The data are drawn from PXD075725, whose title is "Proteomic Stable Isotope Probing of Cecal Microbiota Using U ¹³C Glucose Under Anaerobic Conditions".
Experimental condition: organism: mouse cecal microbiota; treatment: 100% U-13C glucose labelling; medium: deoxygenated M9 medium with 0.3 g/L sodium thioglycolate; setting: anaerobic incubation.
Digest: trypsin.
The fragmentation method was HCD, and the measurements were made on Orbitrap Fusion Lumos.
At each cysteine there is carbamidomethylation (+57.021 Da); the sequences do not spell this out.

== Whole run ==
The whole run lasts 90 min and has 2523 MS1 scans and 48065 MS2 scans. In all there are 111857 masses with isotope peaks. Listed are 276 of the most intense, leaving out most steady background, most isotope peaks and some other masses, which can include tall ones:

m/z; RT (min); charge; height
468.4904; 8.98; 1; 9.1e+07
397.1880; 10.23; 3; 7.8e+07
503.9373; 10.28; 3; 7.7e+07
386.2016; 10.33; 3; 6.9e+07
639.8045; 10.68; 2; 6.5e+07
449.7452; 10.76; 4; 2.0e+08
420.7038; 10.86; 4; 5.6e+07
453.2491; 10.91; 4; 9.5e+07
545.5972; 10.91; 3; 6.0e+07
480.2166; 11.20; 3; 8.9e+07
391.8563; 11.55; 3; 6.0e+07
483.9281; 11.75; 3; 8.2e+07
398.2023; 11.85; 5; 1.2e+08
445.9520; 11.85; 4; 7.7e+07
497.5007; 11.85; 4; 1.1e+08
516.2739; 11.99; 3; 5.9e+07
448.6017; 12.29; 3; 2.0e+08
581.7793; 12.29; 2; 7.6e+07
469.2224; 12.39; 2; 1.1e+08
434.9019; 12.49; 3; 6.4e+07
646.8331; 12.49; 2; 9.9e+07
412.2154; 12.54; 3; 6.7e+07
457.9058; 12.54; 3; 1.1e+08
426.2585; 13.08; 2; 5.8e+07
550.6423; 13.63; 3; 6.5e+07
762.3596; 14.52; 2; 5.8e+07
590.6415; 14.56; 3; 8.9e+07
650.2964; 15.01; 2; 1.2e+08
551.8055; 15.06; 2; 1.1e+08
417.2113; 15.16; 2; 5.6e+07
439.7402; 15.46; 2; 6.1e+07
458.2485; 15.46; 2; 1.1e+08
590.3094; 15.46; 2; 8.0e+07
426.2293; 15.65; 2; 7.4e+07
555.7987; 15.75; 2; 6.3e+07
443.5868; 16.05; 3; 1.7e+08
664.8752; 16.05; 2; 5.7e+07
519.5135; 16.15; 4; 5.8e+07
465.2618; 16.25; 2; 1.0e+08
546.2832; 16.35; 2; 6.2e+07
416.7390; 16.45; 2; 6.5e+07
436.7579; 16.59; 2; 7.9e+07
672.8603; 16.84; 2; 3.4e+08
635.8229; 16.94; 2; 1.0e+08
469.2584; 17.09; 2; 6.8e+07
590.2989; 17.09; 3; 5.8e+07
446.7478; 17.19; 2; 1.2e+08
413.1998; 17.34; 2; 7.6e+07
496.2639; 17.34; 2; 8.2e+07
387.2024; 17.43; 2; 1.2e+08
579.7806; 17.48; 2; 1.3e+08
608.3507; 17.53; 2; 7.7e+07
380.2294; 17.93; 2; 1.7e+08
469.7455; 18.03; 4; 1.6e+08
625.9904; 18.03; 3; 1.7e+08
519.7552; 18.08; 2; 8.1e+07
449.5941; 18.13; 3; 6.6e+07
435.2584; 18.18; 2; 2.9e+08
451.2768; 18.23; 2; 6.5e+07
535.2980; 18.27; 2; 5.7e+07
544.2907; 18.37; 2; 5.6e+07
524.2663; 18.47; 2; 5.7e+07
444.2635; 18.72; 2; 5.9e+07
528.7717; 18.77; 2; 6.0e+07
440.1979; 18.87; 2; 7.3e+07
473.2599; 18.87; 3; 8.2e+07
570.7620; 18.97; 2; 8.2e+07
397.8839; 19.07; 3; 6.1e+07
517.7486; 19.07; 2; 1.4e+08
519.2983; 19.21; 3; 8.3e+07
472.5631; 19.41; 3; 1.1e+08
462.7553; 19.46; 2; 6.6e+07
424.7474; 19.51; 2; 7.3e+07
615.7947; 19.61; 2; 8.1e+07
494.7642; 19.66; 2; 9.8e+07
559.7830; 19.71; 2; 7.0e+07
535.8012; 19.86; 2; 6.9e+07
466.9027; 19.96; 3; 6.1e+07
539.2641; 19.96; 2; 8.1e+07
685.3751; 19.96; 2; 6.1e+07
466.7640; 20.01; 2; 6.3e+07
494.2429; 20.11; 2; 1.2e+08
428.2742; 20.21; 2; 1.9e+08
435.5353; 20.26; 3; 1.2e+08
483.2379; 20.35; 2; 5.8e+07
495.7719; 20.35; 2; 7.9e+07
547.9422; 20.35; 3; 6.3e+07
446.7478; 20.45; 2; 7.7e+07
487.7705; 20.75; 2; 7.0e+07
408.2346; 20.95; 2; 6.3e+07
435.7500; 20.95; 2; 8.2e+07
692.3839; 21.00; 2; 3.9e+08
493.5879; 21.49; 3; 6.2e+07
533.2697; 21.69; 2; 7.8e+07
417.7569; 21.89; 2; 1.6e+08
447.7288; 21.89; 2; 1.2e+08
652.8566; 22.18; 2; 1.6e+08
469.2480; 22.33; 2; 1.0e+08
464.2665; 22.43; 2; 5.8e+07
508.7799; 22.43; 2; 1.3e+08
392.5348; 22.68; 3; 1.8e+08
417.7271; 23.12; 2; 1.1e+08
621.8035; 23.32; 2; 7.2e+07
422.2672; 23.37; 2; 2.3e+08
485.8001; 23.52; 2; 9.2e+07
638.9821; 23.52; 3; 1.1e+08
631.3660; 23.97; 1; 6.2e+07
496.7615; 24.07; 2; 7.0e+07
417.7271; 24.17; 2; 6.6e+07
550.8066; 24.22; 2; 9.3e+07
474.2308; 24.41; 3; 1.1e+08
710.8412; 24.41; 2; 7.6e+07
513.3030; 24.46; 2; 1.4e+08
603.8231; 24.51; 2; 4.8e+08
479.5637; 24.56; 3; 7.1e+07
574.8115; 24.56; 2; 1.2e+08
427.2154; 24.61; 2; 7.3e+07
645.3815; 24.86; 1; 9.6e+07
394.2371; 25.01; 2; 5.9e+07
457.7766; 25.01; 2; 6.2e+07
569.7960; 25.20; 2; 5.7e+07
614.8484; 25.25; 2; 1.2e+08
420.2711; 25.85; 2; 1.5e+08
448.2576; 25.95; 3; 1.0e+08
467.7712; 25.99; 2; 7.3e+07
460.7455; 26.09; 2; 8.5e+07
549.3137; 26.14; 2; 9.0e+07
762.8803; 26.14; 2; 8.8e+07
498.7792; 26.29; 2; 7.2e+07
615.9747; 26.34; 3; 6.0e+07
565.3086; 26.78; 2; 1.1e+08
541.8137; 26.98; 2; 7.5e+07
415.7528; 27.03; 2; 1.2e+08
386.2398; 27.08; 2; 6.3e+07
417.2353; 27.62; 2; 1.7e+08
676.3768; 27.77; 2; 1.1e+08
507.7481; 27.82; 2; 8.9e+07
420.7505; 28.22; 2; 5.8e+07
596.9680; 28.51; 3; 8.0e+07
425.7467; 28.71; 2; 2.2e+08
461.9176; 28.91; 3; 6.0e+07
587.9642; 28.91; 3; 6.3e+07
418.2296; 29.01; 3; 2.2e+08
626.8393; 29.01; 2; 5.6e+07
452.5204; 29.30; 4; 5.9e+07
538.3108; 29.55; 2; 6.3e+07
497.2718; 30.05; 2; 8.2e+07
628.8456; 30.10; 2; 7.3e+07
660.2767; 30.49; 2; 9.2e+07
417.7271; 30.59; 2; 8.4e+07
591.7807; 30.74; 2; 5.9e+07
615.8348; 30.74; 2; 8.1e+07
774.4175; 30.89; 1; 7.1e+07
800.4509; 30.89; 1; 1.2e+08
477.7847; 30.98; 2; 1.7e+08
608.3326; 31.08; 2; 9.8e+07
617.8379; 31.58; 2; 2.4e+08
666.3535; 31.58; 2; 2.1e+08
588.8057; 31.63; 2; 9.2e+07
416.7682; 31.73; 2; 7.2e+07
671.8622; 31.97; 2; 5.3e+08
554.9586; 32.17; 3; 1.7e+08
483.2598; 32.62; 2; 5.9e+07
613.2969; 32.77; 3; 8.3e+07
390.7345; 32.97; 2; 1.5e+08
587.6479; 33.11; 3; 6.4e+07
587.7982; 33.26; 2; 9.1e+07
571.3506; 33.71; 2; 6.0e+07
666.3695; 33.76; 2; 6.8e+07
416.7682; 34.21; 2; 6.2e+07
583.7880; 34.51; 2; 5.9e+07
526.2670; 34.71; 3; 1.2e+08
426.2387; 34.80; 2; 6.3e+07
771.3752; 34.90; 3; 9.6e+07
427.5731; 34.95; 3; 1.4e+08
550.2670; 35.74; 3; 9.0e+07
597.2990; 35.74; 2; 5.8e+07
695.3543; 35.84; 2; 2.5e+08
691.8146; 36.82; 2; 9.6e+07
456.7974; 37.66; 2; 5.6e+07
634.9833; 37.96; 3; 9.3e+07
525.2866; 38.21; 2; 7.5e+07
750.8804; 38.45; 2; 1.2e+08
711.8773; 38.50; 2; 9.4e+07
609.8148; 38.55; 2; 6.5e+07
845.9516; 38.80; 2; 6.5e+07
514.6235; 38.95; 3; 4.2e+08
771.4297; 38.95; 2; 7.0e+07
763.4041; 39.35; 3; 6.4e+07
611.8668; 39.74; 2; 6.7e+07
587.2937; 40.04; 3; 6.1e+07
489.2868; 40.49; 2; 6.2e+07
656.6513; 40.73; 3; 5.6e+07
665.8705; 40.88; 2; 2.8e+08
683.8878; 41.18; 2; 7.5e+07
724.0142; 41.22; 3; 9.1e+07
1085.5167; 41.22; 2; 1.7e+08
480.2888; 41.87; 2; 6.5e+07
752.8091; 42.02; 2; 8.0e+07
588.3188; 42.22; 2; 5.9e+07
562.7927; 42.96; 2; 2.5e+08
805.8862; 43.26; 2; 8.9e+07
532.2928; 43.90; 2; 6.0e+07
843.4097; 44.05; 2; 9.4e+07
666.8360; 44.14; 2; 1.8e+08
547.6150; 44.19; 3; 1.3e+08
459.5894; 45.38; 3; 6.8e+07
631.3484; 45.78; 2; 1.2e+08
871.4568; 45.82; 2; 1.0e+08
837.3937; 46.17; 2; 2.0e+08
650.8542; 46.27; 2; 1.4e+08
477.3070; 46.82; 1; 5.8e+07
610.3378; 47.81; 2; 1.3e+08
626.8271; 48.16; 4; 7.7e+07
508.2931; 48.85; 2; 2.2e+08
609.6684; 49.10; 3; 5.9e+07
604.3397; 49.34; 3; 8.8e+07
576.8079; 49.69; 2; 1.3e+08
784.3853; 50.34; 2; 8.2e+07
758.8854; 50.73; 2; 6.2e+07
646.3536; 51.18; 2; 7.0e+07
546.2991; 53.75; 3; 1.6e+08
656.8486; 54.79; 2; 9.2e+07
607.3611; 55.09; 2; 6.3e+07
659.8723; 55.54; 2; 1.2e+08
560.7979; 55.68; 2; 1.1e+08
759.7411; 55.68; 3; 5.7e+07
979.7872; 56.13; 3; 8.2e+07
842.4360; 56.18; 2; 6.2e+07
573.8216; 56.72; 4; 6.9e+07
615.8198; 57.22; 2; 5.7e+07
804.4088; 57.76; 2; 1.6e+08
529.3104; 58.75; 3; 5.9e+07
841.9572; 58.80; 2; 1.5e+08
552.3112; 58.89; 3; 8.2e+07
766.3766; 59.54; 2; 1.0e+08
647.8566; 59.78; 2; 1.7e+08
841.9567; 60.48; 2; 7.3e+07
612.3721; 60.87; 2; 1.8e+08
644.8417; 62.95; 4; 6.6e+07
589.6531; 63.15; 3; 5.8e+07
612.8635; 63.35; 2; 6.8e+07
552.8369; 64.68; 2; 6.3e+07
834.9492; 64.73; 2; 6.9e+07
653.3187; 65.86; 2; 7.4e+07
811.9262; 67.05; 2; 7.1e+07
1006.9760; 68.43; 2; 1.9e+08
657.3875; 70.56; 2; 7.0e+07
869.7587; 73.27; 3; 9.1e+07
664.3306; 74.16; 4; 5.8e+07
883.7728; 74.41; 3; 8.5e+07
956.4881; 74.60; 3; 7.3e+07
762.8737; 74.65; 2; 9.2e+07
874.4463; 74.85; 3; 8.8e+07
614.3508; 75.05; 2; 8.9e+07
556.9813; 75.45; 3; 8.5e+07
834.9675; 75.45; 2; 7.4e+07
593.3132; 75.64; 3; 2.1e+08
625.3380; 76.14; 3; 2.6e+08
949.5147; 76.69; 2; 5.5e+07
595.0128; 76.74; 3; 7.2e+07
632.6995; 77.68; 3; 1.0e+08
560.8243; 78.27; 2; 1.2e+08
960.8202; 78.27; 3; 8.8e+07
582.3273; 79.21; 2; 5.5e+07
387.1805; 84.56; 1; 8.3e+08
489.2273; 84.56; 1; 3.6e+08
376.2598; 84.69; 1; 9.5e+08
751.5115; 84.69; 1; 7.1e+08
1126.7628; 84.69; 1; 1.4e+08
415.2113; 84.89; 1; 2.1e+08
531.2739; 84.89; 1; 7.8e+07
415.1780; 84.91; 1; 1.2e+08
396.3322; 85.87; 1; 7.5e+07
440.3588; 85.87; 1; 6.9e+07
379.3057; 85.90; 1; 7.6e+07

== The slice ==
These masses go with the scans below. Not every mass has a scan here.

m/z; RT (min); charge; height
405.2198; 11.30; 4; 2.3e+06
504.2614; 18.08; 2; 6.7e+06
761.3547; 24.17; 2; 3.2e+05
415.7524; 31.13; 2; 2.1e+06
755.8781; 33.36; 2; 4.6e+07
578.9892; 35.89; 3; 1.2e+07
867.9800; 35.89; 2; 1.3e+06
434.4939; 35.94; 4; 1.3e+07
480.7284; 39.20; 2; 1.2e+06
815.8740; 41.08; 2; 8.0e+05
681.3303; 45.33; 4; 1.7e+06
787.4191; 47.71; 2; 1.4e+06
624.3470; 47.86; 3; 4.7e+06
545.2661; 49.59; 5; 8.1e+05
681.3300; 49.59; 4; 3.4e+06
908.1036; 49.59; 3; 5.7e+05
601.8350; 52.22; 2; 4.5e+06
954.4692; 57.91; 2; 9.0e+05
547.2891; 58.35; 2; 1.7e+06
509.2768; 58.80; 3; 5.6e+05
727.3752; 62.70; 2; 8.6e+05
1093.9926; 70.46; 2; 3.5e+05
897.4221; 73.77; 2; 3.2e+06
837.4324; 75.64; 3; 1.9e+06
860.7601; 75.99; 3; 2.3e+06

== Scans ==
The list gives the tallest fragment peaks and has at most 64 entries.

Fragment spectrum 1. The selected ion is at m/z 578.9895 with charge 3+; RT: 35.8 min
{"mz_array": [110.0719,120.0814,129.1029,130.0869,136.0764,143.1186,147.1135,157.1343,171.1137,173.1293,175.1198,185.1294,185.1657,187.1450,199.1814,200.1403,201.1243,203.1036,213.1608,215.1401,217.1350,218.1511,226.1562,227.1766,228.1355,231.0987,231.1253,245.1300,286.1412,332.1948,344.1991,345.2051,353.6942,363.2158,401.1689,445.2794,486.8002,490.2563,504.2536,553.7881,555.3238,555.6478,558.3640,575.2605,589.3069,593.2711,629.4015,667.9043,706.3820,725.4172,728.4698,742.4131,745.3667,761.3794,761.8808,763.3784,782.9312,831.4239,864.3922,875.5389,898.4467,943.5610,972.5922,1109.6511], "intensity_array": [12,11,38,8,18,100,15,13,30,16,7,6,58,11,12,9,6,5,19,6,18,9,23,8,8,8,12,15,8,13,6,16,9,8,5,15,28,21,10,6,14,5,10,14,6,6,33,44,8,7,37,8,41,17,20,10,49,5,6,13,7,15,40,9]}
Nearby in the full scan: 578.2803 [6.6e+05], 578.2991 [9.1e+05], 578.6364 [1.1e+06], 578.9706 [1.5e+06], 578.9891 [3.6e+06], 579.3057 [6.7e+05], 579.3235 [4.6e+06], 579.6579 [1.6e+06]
First choice: AVDDPKHPFVAIIGGAK
Reliability: high
Interpreted peaks:
  110.0719 imm. H
  120.0814 imm. F
  129.1029 y1-H2O
  130.0869 y1-NH3
  143.1186 a2
  147.1135 y1
  157.1343 internal-AI-CO
  171.1137 b2
  185.1294 internal-AI
  199.1814 internal-II-CO
  200.1403 y2-H2O
  201.1243 y2-NH3
  217.1350 internal-PF-CO
  218.1511 y2
  226.1562 internal-PK
  227.1766 internal-II
  228.1355 internal-IGG
  245.1300 internal-PF
  286.1412 b3
  332.1948 y4
  344.1991 internal-PFV
  363.2158 internal-PKH
  401.1689 b4
  445.2794 y5
  486.8002 y10++
  504.2536 b9++
  553.7881 b10++
  558.3640 y6
  589.3069 b11++
  629.4015 y7
  667.9043 y13++
  725.4172 y14++
  728.4698 y8
  745.3667 b7-H2O
  763.3784 b7
  782.9312 y15++
  875.5389 y9
  972.5922 y10
  1109.6511 y11

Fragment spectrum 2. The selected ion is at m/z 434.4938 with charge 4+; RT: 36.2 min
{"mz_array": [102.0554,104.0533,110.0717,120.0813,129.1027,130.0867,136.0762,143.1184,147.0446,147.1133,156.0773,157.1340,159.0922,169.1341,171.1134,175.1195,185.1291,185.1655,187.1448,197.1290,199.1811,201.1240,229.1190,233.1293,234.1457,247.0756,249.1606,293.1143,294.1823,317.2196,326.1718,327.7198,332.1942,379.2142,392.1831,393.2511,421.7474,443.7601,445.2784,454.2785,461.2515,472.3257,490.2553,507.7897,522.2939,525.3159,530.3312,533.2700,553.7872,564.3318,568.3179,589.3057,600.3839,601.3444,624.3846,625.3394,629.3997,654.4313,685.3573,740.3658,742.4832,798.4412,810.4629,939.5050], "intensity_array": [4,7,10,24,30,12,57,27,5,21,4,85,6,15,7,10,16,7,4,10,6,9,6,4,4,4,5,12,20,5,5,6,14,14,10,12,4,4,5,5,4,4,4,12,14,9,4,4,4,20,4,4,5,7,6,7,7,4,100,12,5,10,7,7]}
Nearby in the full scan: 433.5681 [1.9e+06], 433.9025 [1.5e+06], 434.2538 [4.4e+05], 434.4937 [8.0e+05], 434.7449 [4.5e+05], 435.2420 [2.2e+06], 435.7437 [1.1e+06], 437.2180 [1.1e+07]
Same neutral mass as scan 1, at another charge and at about the same time. The peaks in common include scan 1's b2, b10++, b11++, y1, y4, y5 and y7.
First choice: AVDDPKHPFVAIIGGAK
Reliability: fairly high
Interpreted peaks:
  110.0717 imm. H
  120.0813 imm. F
  129.1027 y1-H2O
  130.0867 y1-NH3
  143.1184 a2
  147.1133 y1
  171.1134 b2
  201.1240 y2-NH3
  332.1942 y4
  445.2784 y5
  522.2939 y15+++
  553.7872 b10++
  589.3057 b11++
  629.3997 y7

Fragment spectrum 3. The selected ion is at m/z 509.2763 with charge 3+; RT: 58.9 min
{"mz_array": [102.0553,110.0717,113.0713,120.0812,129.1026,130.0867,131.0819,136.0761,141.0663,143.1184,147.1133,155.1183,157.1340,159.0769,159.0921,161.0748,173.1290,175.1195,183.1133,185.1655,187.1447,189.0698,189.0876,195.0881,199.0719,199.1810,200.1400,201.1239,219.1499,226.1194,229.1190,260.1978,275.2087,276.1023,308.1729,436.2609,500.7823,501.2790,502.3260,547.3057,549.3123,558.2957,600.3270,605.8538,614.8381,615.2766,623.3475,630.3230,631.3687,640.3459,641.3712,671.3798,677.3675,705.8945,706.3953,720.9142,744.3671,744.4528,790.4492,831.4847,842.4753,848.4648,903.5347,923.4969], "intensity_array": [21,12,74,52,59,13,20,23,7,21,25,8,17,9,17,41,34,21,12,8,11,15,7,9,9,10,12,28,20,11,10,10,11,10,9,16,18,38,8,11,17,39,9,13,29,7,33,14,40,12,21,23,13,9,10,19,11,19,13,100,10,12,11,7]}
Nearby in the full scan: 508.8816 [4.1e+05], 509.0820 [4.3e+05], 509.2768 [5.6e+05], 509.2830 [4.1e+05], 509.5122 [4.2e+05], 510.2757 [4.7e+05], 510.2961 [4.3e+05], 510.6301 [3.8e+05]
First choice: VFWGLDASLAYKR
Reliability: low
Interpreted peaks:
  120.0812 imm. F
  136.0761 imm. Y
  159.0921 imm. W
  175.1195 y1
  219.1499 a2
  547.3057 y10++
  640.3459 y11++
  790.4492 y7-H2O
  923.4969 y8

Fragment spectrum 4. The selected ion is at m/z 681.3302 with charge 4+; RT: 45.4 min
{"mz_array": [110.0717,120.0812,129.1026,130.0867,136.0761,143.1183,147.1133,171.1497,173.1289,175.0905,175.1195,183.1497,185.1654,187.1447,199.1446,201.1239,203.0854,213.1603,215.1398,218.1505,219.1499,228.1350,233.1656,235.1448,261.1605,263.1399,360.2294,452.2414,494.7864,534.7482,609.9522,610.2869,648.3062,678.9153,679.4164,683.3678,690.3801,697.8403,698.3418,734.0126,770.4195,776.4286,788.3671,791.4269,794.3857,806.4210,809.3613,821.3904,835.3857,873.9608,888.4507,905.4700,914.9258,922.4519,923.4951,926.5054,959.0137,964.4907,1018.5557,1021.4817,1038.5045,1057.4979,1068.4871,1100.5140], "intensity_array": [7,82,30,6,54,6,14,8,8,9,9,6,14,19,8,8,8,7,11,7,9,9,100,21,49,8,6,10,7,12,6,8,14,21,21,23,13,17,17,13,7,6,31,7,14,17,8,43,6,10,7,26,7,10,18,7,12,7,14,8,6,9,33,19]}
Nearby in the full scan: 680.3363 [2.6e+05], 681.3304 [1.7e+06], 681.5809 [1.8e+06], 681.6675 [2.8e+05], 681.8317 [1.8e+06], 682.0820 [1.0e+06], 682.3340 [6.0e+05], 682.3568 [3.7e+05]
First choice: FLVYSAAELKEHHDPYAMEAAMAK
Reliability: fairly high
Interpreted peaks:
  110.0717 imm. H
  120.0812 imm. F
  129.1026 y1-H2O
  130.0867 y1-NH3
  136.0761 imm. Y
  147.1133 y1
  175.0905 internal-AM-CO
  185.1654 internal-LV-CO
  201.1239 y2-NH3
  203.0854 internal-AM
  213.1603 internal-LV
  218.1505 y2
  233.1656 a2
  235.1448 internal-VY-CO
  261.1605 b2
  263.1399 internal-VY
  360.2294 b3
  734.0126 y20+++
  788.3671 y21+++
  821.3904 y22+++
  1021.4817 y18++
  1100.5140 y20++

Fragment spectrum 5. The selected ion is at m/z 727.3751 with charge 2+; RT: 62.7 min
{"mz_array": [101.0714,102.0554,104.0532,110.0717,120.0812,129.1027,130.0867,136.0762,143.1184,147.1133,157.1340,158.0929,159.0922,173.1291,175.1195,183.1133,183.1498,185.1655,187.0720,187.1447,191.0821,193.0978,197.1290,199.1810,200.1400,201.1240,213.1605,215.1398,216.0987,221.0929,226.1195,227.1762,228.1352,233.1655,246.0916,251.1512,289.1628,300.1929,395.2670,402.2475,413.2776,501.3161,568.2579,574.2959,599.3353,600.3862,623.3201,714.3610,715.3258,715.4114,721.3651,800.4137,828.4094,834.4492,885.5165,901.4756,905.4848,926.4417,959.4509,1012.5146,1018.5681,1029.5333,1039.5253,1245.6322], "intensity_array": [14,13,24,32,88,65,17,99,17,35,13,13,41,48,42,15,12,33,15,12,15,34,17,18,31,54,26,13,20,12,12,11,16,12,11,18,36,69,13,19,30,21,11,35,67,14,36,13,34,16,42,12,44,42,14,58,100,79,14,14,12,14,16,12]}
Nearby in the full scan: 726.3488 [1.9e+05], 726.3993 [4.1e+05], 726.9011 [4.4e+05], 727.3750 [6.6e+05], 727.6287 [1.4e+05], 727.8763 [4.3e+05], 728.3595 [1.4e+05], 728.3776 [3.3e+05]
First choice: GYTNIALFGLDNR
Reliability: high
Interpreted peaks:
  120.0812 imm. F
  136.0762 imm. Y
  158.0929 y1-NH3
  175.1195 y1
  193.0978 a2
  221.0929 b2
  289.1628 y2
  574.2959 y5
  721.3651 y6
  834.4492 y7
  905.4848 y8
  1018.5681 y9
Another precursor seems to contribute: SIVLLPDDPMPVR [z=2] - b2 201.1240, b3 300.1929, b4 413.2776, y5 599.3353, y6 714.3610, y8 926.4417, y9 1039.5253

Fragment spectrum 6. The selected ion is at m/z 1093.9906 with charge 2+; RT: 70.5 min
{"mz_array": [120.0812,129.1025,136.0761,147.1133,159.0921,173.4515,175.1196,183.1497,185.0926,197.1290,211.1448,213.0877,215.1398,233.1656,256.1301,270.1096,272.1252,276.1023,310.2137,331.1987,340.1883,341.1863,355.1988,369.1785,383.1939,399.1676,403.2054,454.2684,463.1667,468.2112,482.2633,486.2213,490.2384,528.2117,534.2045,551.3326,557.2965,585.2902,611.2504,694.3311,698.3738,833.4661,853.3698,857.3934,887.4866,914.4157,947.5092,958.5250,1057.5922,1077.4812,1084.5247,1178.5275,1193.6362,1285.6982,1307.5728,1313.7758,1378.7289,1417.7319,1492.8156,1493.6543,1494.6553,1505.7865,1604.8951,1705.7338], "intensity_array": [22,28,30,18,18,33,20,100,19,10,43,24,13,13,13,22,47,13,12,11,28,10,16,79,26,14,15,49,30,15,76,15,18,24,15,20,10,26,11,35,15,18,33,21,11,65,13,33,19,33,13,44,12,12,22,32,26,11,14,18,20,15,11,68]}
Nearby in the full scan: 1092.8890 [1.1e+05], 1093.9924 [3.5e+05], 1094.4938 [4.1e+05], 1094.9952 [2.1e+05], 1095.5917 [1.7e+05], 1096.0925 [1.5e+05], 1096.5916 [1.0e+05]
First choice: VGDPIPDWETYGYGFSGGGGR
Reliability: high
Interpreted peaks:
  120.0812 imm. F
  129.1025 a2
  136.0761 imm. Y
  159.0921 imm. W
  175.1196 y1
  183.1497 internal-PI-CO
  185.0926 internal-DP-CO
  211.1448 internal-PI
  213.0877 internal-DP
  270.1096 internal-GDP
  272.1252 b3
  341.1863 a4
  369.1785 b4
  383.1939 internal-GDPI
  399.1676 internal-PDW
  403.2054 y5
  454.2684 a5
  482.2633 b5
  490.2384 y6
  528.2117 internal-PDWE
  853.3698 y16++
  857.3934 y9
  914.4157 y10
  1077.4812 y11
  1178.5275 y12
  1307.5728 y13
  1493.6543 b13
  1494.6553 b13 M+1
  1705.7338 y16
Another precursor seems to contribute: QM[Oxidation]FGAEGYEVVAINDLTSPK [z=2] - y1 147.1133, b2 276.1023, y3 331.1987, y8 887.4866, y9 958.5250, y10 1057.5922, y12 1285.6982, y14 1505.7865

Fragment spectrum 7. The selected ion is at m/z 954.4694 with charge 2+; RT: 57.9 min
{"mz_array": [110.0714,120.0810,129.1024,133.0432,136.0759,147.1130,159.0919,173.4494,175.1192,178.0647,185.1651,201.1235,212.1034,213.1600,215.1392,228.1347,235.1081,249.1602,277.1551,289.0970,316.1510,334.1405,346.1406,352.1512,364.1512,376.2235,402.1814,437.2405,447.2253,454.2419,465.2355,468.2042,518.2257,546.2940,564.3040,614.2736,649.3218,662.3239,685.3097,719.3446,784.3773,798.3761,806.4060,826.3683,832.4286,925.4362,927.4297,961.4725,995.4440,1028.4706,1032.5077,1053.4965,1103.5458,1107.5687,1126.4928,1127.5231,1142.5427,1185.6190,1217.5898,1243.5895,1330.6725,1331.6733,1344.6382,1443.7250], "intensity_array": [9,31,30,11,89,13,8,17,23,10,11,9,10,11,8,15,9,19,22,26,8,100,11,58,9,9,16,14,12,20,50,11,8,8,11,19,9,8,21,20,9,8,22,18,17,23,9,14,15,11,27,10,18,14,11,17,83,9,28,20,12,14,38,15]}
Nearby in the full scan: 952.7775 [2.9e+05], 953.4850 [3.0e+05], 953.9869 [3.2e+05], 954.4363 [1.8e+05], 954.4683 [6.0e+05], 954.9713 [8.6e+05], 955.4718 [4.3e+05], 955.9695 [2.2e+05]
First choice: STYLVTTPNFVACHVQA
Reliability: high
Interpreted peaks:
  110.0714 imm. H
  120.0810 imm. F
  133.0432 imm. C(cam)
  136.0759 imm. Y
  185.1651 internal-LV-CO
  201.1235 internal-VT
  212.1034 internal-PN
  213.1600 internal-LV
  228.1347 internal-VQ
  249.1602 internal-YL-CO
  277.1551 internal-YL
  334.1405 b3-H2O
  352.1512 b3
  376.2235 internal-YLV
  437.2405 a4
  447.2253 b4-H2O
  454.2419 y4
  465.2355 b4
  468.2042 internal-VACH
  546.2940 b5-H2O
  564.3040 b5
  614.2736 y5
  685.3097 y6
  784.3773 y7
  1028.4706 y9-NH3
  1142.5427 y10
  1243.5895 y11
  1344.6382 y12

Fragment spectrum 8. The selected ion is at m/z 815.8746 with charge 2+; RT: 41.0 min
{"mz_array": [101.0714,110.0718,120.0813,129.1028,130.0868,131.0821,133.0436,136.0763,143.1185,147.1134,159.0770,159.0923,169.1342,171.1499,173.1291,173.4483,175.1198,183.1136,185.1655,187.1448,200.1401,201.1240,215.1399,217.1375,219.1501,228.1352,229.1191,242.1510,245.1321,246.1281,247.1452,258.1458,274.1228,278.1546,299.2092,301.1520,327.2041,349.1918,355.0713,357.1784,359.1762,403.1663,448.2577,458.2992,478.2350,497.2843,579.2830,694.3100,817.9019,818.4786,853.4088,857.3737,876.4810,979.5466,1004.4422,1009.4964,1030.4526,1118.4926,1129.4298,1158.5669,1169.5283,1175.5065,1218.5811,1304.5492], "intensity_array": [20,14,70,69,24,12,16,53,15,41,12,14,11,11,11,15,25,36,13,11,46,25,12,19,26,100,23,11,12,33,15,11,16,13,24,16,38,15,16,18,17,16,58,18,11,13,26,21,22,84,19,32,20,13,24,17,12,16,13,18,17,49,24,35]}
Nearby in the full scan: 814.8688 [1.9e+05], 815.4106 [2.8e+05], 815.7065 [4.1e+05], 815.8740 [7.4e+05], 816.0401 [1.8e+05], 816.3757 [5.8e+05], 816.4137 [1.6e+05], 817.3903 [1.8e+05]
First choice: AGVVEGNFYDTEAMK
Reliability: high
Interpreted peaks:
  101.0714 a2
  120.0813 imm. F
  129.1028 y1-H2O
  130.0868 y1-NH3
  136.0763 imm. Y
  147.1134 y1
  200.1401 a3
  201.1240 internal-VE-CO
  228.1352 b3
  229.1191 internal-VE
  278.1546 y2
  299.2092 a4
  327.2041 b4
  349.1918 y3
  478.2350 y4
  579.2830 y5
  694.3100 y6
  857.3737 y7
  1004.4422 y8
  1118.4926 y9
  1175.5065 y10
  1304.5492 y11

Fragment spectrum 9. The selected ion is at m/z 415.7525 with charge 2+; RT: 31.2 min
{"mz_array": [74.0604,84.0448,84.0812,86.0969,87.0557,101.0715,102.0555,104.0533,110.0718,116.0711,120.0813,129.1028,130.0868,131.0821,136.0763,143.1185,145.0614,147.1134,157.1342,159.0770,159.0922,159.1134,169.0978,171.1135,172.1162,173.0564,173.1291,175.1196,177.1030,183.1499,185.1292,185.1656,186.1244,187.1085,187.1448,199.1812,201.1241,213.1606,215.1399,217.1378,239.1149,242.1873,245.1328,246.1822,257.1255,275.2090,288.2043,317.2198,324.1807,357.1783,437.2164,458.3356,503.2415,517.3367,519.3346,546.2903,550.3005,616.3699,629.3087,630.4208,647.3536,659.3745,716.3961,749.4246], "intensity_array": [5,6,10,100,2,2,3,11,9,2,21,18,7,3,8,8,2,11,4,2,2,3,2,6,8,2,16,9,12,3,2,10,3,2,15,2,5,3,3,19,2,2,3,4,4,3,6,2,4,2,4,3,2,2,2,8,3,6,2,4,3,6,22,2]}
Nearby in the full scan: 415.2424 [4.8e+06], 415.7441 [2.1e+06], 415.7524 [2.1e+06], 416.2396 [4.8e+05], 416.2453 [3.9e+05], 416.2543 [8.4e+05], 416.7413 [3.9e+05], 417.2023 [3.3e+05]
First choice: TLDALGLK
Reliability: medium
Interpreted peaks:
  74.0604 a1
  84.0812 imm. K-NH3
  86.0969 imm. L/I
  129.1028 y1-H2O
  130.0868 y1-NH3
  147.1134 y1
  187.1448 a2
  215.1399 b2
  242.1873 y2-H2O
  317.2198 y3
  357.1783 internal-DALG
  616.3699 y6

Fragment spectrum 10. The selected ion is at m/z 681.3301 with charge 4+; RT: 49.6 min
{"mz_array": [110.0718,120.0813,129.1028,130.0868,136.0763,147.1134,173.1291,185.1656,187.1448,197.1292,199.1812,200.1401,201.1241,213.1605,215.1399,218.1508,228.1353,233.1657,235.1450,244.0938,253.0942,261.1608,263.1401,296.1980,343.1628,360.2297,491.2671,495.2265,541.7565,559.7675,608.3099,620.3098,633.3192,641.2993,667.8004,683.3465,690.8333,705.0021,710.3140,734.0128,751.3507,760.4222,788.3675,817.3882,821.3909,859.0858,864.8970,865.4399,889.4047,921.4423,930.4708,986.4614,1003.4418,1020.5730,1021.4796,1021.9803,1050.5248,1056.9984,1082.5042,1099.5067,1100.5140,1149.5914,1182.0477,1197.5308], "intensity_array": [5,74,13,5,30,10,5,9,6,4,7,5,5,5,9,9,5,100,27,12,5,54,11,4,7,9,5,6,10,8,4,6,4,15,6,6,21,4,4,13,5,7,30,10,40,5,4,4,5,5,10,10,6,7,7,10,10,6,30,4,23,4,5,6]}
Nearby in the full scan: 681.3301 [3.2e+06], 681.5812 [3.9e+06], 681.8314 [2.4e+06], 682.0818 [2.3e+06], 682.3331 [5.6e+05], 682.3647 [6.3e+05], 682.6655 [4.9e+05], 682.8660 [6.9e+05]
The same precursor as scan 4, but 4 min later. The peaks in common include that scan's b3, y1, y2, y18++, y20++, y20+++, y21+++ and y22+++.
First choice: FLVYSAAELKEHHDPYAMEAAMAK
Reliability: high
Interpreted peaks:
  110.0718 imm. H
  120.0813 imm. F
  129.1028 y1-H2O
  130.0868 y1-NH3
  136.0763 imm. Y
  147.1134 y1
  185.1656 internal-LV-CO
  200.1401 y2-H2O
  201.1241 y2-NH3
  213.1605 internal-LV
  218.1508 y2
  233.1657 a2
  235.1450 internal-VY-CO
  253.0942 internal-HD
  261.1608 b2
  263.1401 internal-VY
  360.2297 b3
  491.2671 y5
  541.7565 y10++
  620.3098 y6
  667.8004 y12++
  705.0021 y19+++
  734.0128 y20+++
  751.3507 y7
  788.3675 y21+++
  821.3909 y22+++
  859.0858 y23+++
  864.8970 y15++
  921.4423 y16++
  1021.4796 y18++
  1021.9803 y18++ M+1
  1056.9984 y19++
  1082.5042 y10
  1100.5140 y20++
  1182.0477 y21++
  1197.5308 y11

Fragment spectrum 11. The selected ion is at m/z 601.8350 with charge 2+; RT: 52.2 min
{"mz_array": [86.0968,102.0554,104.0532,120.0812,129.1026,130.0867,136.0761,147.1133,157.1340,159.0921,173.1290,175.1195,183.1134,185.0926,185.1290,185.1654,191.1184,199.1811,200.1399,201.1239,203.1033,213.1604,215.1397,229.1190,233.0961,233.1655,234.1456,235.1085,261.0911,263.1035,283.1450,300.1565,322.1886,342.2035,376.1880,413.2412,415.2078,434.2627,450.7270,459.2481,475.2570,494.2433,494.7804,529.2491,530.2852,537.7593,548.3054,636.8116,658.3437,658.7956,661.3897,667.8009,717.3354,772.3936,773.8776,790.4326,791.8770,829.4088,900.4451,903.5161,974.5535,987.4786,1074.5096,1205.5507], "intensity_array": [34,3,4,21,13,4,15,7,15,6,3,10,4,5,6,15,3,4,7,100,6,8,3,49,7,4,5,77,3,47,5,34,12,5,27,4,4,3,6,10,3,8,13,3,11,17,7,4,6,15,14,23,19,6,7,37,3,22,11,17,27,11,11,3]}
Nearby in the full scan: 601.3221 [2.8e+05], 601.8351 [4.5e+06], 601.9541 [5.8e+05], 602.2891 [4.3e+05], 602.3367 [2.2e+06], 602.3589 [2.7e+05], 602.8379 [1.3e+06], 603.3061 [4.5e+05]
First choice: DIAIELNSLSK
Reliability: high
Interpreted peaks:
  86.0968 imm. L/I
  102.0554 imm. E
  129.1026 y1-H2O
  130.0867 y1-NH3
  147.1133 y1
  157.1340 internal-IA-CO
  185.1290 internal-IA
  201.1239 a2
  229.1190 b2
  234.1456 y2
  300.1565 b3
  413.2412 b4
  434.2627 y4
  548.3054 y5
  661.3897 y6
  790.4326 y7
  903.5161 y8
  974.5535 y9

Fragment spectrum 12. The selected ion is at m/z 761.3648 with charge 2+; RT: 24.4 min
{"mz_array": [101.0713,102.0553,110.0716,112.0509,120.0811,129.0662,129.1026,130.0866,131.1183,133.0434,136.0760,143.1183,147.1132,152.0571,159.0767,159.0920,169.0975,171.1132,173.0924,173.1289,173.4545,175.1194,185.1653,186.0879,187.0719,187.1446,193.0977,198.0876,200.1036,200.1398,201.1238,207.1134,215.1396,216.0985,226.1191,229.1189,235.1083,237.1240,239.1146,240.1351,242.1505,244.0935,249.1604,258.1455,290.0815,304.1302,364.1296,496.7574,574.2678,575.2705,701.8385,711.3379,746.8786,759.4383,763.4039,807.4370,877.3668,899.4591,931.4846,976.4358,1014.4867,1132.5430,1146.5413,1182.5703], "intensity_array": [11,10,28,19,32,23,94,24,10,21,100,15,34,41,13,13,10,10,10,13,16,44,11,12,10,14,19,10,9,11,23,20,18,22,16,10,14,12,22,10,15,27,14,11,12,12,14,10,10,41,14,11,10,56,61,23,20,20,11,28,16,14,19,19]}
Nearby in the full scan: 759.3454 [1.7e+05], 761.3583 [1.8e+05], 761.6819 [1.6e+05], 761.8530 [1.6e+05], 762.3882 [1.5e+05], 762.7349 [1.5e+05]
First choice: unknown

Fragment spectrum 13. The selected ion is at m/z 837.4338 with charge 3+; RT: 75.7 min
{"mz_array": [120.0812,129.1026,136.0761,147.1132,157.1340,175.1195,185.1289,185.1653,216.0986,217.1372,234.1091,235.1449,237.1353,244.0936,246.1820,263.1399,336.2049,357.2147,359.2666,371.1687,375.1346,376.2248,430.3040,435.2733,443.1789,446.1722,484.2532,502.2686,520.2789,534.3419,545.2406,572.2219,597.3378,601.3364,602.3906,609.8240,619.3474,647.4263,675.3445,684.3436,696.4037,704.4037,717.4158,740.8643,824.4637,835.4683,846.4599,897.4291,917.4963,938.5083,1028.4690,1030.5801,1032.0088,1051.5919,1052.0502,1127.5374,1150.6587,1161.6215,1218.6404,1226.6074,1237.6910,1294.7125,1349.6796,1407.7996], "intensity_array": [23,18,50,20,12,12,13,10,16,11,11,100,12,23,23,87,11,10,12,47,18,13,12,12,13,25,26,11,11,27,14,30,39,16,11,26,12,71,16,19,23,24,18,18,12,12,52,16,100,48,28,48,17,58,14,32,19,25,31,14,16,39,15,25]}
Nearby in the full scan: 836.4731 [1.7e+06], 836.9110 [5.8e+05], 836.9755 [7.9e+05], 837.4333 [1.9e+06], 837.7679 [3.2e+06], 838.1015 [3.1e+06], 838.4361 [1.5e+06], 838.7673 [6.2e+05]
First choice: VHVVVIPTDEEMMIAEDTAAIVK
Reliability: high
Interpreted peaks:
  129.1026 y1-H2O
  147.1132 y1
  237.1353 b2
  246.1820 y2
  336.2049 b3
  357.2147 internal-TAAI
  359.2666 y3
  430.3040 y4
  435.2733 b4
  443.1789 internal-PTDE
  534.3419 b5
  572.2219 internal-PTDEE
  602.3906 y6
  609.8240 b11++
  647.4263 b6
  675.3445 b12++
  717.4158 y7
  740.8643 b13++
  846.4599 y8
  917.4963 y9
  1030.5801 y10
  1161.6215 y11
  1218.6404 b11
  1349.6796 b12

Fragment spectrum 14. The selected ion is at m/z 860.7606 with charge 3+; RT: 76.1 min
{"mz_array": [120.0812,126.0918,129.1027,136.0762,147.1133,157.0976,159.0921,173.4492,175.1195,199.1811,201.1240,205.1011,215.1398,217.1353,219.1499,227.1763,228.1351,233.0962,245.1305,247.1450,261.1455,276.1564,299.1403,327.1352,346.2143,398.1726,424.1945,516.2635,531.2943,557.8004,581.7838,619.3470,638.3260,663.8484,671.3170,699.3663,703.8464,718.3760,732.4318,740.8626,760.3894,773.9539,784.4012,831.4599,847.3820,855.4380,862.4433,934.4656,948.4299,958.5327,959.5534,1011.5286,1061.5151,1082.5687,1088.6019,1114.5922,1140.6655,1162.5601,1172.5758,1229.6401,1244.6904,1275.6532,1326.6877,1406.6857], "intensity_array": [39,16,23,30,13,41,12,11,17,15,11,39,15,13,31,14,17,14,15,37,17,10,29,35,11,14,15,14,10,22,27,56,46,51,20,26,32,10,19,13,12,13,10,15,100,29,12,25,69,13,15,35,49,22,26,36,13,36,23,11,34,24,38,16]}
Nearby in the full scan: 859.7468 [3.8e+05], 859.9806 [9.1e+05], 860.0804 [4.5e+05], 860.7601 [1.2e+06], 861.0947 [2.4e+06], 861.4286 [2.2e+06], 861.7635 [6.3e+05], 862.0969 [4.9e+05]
First choice: ALSDRYDLPMIMLITPETSEER
Reliability: fairly high
Interpreted peaks:
  136.0762 imm. Y
  175.1195 y1
  424.1945 y7++
  516.2635 b9++
  581.7838 b10++
  638.3260 b11++
  703.8464 b12++
  760.3894 b13++
  847.3820 y7
  934.4656 b8
  948.4299 y8
  1061.5151 y9
  1162.5601 b10
  1275.6532 b11
  1406.6857 b12

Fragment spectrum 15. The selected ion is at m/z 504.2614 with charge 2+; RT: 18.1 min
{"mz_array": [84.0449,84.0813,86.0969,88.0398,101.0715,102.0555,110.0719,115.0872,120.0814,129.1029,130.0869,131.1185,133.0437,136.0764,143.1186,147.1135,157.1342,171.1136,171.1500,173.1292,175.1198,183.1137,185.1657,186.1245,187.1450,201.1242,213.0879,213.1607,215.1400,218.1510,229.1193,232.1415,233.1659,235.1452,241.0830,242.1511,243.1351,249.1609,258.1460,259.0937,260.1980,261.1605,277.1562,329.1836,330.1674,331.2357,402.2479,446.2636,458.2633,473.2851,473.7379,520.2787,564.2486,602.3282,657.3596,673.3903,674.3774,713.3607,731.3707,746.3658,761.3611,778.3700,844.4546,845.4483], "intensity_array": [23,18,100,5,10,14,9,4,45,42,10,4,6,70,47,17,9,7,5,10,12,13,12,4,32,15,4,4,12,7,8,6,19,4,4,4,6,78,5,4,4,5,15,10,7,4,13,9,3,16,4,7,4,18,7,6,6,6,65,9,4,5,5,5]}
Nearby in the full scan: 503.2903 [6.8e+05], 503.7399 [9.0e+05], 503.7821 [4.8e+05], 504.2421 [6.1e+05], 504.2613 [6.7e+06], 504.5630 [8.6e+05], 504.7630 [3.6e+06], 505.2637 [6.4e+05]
First choice: YIEEAGIGR
Reliability: high
Interpreted peaks:
  84.0449 imm. E-H2O
  86.0969 imm. L/I
  102.0555 imm. E
  136.0764 imm. Y
  143.1186 internal-GI-CO
  171.1136 internal-GI
  175.1198 y1
  215.1400 internal-IE-CO
  232.1415 y2
  241.0830 internal-EE-H2O
  242.1511 internal-AGI
  243.1351 internal-IE
  249.1609 a2
  259.0937 internal-EE
  277.1562 b2
  402.2479 y4
  473.2851 y5
  602.3282 y6
  713.3607 y7-H2O
  731.3707 y7
  844.4546 y8

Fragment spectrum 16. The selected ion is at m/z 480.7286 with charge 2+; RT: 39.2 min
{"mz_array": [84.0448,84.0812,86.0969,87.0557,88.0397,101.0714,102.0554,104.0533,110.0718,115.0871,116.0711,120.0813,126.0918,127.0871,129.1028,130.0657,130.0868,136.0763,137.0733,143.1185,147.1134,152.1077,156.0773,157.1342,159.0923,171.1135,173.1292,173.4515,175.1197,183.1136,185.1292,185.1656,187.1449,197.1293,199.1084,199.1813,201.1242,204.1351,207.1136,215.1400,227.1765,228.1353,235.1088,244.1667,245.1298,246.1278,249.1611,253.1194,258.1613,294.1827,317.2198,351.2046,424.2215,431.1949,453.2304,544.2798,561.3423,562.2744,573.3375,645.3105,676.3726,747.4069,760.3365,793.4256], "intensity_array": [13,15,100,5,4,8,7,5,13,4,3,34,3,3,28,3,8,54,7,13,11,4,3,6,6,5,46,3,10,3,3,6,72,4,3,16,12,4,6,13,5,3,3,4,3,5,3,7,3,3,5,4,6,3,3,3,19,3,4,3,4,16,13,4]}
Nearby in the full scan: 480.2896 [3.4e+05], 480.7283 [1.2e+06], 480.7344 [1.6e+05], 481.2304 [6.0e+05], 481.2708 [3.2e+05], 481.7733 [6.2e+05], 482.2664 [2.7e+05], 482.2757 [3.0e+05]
First choice: SLDYMGFK
Reliability: high
Interpreted peaks:
  84.0812 imm. K-NH3
  86.0969 imm. L/I
  88.0397 imm. D
  104.0533 imm. M
  120.0813 imm. F
  129.1028 y1-H2O
  130.0868 y1-NH3
  136.0763 imm. Y
  147.1134 y1
  173.1292 a2
  183.1136 b2-H2O
  201.1242 b2
  294.1827 y2
  351.2046 y3
  645.3105 y5
  760.3365 y6

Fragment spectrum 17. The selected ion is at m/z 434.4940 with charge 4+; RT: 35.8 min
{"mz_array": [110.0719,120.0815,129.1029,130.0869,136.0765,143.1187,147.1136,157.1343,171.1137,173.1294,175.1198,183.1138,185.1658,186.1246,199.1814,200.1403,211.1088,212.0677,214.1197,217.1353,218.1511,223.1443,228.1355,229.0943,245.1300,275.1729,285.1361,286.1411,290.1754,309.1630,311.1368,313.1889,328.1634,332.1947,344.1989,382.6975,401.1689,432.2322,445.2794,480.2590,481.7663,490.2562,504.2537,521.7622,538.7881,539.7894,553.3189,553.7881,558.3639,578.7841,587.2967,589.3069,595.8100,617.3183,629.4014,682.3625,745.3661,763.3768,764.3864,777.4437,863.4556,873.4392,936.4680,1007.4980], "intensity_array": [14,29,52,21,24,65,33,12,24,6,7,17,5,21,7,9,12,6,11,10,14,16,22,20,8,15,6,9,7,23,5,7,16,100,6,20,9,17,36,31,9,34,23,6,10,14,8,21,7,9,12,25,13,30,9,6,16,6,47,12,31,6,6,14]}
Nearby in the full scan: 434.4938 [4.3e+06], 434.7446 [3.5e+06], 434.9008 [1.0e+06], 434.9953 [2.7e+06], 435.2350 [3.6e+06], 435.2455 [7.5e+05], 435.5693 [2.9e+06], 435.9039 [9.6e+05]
Same neutral mass as scan 1, in a different charge state and at about the same time. Recurring here: that scan's b10++, b11++, y1, y2, y4, y5, y6 and y7.
First choice: AVDDPKHPFVAIIGGAK
Reliability: high
Interpreted peaks:
  110.0719 imm. H
  120.0815 imm. F
  129.1029 y1-H2O
  130.0869 y1-NH3
  143.1187 a2
  147.1136 y1
  171.1137 b2
  200.1403 y2-H2O
  217.1353 internal-PF-CO
  218.1511 y2
  223.1443 y5++
  245.1300 internal-PF
  275.1729 y3
  286.1411 b3
  332.1947 y4
  344.1989 internal-PFV
  401.1689 b4
  445.2794 y5
  504.2537 b9++
  553.7881 b10++
  558.3639 y6
  589.3069 b11++
  629.4014 y7
  745.3661 b7-H2O
  763.3768 b7
  1007.4980 b9
Another precursor seems to contribute: LNNVVFHFTGR [z=3] - y1 175.1198, b2 228.1355, y4 480.2590, y5 617.3183, y6 764.3864, y7 863.4556

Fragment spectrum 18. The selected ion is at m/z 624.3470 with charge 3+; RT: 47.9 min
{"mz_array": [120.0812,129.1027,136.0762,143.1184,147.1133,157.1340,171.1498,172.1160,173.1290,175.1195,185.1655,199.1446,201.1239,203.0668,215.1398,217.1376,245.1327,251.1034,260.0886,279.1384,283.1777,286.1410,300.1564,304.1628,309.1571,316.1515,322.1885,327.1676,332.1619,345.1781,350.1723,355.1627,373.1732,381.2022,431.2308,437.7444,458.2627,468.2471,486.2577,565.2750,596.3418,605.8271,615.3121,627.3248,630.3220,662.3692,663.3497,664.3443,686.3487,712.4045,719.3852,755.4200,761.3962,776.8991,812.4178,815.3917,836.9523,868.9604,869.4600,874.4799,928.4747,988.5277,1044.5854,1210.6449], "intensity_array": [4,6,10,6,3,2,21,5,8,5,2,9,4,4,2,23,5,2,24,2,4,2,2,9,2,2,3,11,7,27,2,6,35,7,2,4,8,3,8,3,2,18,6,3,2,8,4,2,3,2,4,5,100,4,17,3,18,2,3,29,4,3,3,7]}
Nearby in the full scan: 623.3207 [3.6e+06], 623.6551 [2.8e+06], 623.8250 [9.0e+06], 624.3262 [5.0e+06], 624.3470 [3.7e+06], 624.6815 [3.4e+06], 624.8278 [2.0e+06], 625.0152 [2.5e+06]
First choice: VVYSVLPGKLEAPVDER
Reliability: high
Interpreted peaks:
  136.0762 imm. Y
  171.1498 a2
  175.1195 y1
  199.1446 b2
  283.1777 internal-PGK
  304.1628 y2
  332.1619 internal-VYS-H2O
  350.1723 internal-VYS
  431.2308 b4-H2O
  596.3418 internal-PGKLEA
  605.8271 y11++
  615.3121 y5
  662.3692 y12++
  686.3487 y6
  755.4200 y14++
  815.3917 y7
  836.9523 y15++
  928.4747 y8
  1210.6449 y11
Another precursor seems to contribute: SDGIIPVNEFR [z=2] - b2 203.0668, b3 260.0886, y2 322.1885, b4 373.1732, b5 486.2577, y4 565.2750, y5 664.3443, y6 761.3962, y7 874.4799, y9 1044.5854

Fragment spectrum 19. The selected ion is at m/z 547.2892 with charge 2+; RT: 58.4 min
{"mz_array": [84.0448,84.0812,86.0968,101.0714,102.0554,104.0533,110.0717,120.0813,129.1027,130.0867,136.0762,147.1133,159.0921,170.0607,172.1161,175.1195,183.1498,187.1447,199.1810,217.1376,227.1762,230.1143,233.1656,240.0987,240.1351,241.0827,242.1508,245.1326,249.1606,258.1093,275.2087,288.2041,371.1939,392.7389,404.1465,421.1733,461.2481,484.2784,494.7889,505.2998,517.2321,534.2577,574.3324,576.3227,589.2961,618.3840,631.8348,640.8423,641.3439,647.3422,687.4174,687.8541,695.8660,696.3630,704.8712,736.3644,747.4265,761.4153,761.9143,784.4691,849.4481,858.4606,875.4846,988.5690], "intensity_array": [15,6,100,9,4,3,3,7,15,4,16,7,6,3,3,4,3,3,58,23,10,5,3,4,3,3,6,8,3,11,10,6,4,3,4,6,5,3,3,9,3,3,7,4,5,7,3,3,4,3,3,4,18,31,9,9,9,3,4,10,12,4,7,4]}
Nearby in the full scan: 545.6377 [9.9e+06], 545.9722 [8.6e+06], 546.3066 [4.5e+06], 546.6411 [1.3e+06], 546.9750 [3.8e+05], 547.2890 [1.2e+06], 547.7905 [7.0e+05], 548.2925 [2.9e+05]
First choice: MILFADDLR
Reliability: high
Interpreted peaks:
  86.0968 imm. L/I
  104.0533 imm. M
  120.0813 imm. F
  175.1195 y1
  217.1376 a2
  245.1326 b2
  288.2041 y2
  576.3227 b5
  589.2961 y5
  736.3644 y6
  849.4481 y7

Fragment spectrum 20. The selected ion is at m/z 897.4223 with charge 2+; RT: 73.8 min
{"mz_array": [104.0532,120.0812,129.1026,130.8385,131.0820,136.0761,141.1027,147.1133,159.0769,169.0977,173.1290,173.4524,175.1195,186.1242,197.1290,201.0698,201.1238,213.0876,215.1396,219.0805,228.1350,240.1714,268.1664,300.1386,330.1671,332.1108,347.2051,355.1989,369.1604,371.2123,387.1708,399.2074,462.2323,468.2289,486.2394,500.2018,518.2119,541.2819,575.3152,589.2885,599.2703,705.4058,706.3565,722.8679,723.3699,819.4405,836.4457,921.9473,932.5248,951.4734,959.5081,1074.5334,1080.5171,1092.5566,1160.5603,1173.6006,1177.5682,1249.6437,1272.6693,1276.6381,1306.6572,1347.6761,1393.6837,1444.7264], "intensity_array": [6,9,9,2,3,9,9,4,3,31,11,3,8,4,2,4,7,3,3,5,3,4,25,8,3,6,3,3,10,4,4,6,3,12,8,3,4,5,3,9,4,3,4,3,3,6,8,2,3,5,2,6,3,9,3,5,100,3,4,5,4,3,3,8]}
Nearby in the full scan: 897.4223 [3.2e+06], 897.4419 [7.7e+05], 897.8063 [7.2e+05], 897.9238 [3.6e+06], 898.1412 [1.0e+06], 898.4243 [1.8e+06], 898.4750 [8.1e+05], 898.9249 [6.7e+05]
First choice: MSMPAVPEDMFVNAVR
Reliability: high
Interpreted peaks:
  104.0532 imm. M
  120.0812 imm. F
  141.1027 internal-PA-CO
  169.0977 internal-PA
  175.1195 y1
  197.1290 internal-VP
  201.0698 b2-H2O
  219.0805 b2
  268.1664 internal-PAV
  300.1386 internal-MPA
  332.1108 b3-H2O
  387.1708 internal-SMPA
  399.2074 internal-MPAV
  500.2018 b5-H2O
  518.2119 b5
  589.2885 y10++
  599.2703 b6-H2O
  705.4058 y6
  722.8679 y13++
  723.3699 y13++ M+1
  836.4457 y7
  951.4734 y8
  1080.5171 y9
  1177.5682 y10
  1276.6381 y11
  1347.6761 y12
  1444.7264 y13

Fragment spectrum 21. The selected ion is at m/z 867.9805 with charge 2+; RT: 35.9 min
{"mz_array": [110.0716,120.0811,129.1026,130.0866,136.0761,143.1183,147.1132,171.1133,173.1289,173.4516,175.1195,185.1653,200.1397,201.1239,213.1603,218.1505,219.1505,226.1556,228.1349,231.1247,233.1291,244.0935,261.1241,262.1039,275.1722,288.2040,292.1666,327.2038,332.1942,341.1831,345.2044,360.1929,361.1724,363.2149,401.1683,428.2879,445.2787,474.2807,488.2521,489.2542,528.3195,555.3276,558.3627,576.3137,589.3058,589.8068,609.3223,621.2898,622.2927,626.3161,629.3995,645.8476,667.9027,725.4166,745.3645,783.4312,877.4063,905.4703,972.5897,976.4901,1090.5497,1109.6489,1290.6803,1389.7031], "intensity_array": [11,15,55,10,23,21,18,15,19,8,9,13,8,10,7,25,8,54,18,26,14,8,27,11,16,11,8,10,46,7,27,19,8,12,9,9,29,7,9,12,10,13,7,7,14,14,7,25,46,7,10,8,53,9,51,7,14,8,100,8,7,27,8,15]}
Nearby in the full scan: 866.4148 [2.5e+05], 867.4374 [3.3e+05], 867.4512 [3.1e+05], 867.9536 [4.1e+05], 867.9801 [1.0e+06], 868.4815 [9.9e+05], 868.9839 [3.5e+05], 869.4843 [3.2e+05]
Same neutral mass as scan 1, in a different charge state and at about the same time. Shared peaks include that scan's y4, y5, y6, y7, y10, y11, y13++ and y14++.
First choice: AVDDPKHPFVAIIGGAK
Reliability: high
Interpreted peaks:
  110.0716 imm. H
  120.0811 imm. F
  129.1026 y1-H2O
  130.0866 y1-NH3
  143.1183 a2
  147.1132 y1
  171.1133 b2
  200.1397 y2-H2O
  201.1239 y2-NH3
  218.1505 y2
  226.1556 internal-PK
  228.1349 internal-IGG
  275.1722 y3
  332.1942 y4
  341.1831 internal-DPK
  363.2149 internal-PKH
  401.1683 b4
  445.2787 y5
  528.3195 internal-PFVAI
  555.3276 y11++
  558.3627 y6
  589.3058 b11++
  589.8068 b11++ M+1
  626.3161 b6
  629.3995 y7
  645.8476 b12++
  667.9027 y13++
  725.4166 y14++
  745.3645 b7-H2O
  972.5897 y10
  1109.6489 y11
  1290.6803 b12

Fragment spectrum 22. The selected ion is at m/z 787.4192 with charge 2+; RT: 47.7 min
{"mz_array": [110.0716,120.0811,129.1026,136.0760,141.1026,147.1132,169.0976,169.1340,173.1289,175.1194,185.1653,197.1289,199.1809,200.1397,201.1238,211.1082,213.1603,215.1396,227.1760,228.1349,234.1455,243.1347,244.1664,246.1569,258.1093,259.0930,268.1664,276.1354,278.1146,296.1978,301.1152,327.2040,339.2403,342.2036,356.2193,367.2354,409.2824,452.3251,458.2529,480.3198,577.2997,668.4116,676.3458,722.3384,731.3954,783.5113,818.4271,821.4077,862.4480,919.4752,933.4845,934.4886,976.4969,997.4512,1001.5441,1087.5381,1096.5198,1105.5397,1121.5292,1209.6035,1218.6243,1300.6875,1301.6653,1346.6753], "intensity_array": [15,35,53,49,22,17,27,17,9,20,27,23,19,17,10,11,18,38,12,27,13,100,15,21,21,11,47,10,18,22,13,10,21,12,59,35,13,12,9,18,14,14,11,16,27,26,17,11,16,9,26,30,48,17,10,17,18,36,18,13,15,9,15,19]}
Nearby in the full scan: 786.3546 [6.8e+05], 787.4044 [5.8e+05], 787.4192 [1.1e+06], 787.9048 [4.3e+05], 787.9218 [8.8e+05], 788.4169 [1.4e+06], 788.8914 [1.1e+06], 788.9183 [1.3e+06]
First choice: IELLEGTSPESAISK
Reliability: high
Interpreted peaks:
  129.1026 y1-H2O
  147.1132 y1
  215.1396 a2
  234.1455 y2
  243.1347 b2
  356.2193 b3
  731.3954 y7
  818.4271 y8
  919.4752 y9
  976.4969 y10
  1087.5381 y11-H2O
  1105.5397 y11
  1209.6035 b12-H2O
  1218.6243 y12

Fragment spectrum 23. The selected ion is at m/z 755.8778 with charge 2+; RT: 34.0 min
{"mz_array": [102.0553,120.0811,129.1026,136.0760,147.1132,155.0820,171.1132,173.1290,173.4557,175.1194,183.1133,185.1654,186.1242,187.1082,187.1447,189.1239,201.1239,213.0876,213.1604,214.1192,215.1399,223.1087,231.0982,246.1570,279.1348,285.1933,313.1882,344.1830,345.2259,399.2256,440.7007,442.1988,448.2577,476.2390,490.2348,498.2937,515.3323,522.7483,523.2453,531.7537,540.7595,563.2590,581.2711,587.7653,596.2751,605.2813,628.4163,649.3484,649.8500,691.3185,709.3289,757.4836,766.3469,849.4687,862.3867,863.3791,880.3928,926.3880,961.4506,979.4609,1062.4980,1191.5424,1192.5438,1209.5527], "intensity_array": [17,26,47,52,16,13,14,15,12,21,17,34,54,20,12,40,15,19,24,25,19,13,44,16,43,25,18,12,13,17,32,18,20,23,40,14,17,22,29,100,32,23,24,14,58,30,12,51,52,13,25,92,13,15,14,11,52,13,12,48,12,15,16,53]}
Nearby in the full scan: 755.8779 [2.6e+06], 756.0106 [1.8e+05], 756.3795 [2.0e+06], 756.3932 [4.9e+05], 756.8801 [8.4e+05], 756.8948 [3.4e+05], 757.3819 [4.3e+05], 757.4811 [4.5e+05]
First choice: EGGHTVGAGNVTEIVA
Reliability: high
Interpreted peaks:
  102.0553 a1
  171.1132 y2-H2O
  189.1239 y2
  344.1830 internal-TEI
  440.7007 b10++
  490.2348 b11++
  531.7537 b12-H2O++
  540.7595 b12++
  563.2590 b6-H2O
  581.2711 b6
  596.2751 b13-H2O++
  605.2813 b13++
  691.3185 b8-H2O
  709.3289 b8
  766.3469 b9
  862.3867 b10-H2O
  880.3928 b10
  961.4506 b11-H2O
  979.4609 b11
  1062.4980 b12-H2O
  1191.5424 b13-H2O
  1192.5438 b13-H2O M+1
  1209.5527 b13

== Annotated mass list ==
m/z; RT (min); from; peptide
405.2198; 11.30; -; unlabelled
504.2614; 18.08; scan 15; YIEEAGIGR
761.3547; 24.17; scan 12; unlabelled
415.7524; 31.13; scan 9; TLDALGLK (uncertain)
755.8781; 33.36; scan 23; EGGHTVGAGNVTEIVA
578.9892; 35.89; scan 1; AVDDPKHPFVAIIGGAK
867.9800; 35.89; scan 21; AVDDPKHPFVAIIGGAK
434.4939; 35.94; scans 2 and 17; AVDDPKHPFVAIIGGAK
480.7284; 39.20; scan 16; SLDYMGFK
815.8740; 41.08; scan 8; AGVVEGNFYDTEAMK
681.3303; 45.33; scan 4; FLVYSAAELKEHHDPYAMEAAMAK
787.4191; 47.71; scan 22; IELLEGTSPESAISK
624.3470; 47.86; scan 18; VVYSVLPGKLEAPVDER
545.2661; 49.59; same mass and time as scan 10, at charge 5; FLVYSAAELKEHHDPYAMEAAMAK
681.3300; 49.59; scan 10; FLVYSAAELKEHHDPYAMEAAMAK
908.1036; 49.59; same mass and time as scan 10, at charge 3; FLVYSAAELKEHHDPYAMEAAMAK
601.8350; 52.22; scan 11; DIAIELNSLSK
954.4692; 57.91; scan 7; STYLVTTPNFVACHVQA
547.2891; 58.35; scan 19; MILFADDLR
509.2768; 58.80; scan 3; VFWGLDASLAYKR (only a guess)
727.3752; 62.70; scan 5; GYTNIALFGLDNR
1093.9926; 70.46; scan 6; VGDPIPDWETYGYGFSGGGGR
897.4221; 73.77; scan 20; MSMPAVPEDMFVNAVR
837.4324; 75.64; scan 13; VHVVVIPTDEEMMIAEDTAAIVK
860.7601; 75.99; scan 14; ALSDRYDLPMIMLITPETSEER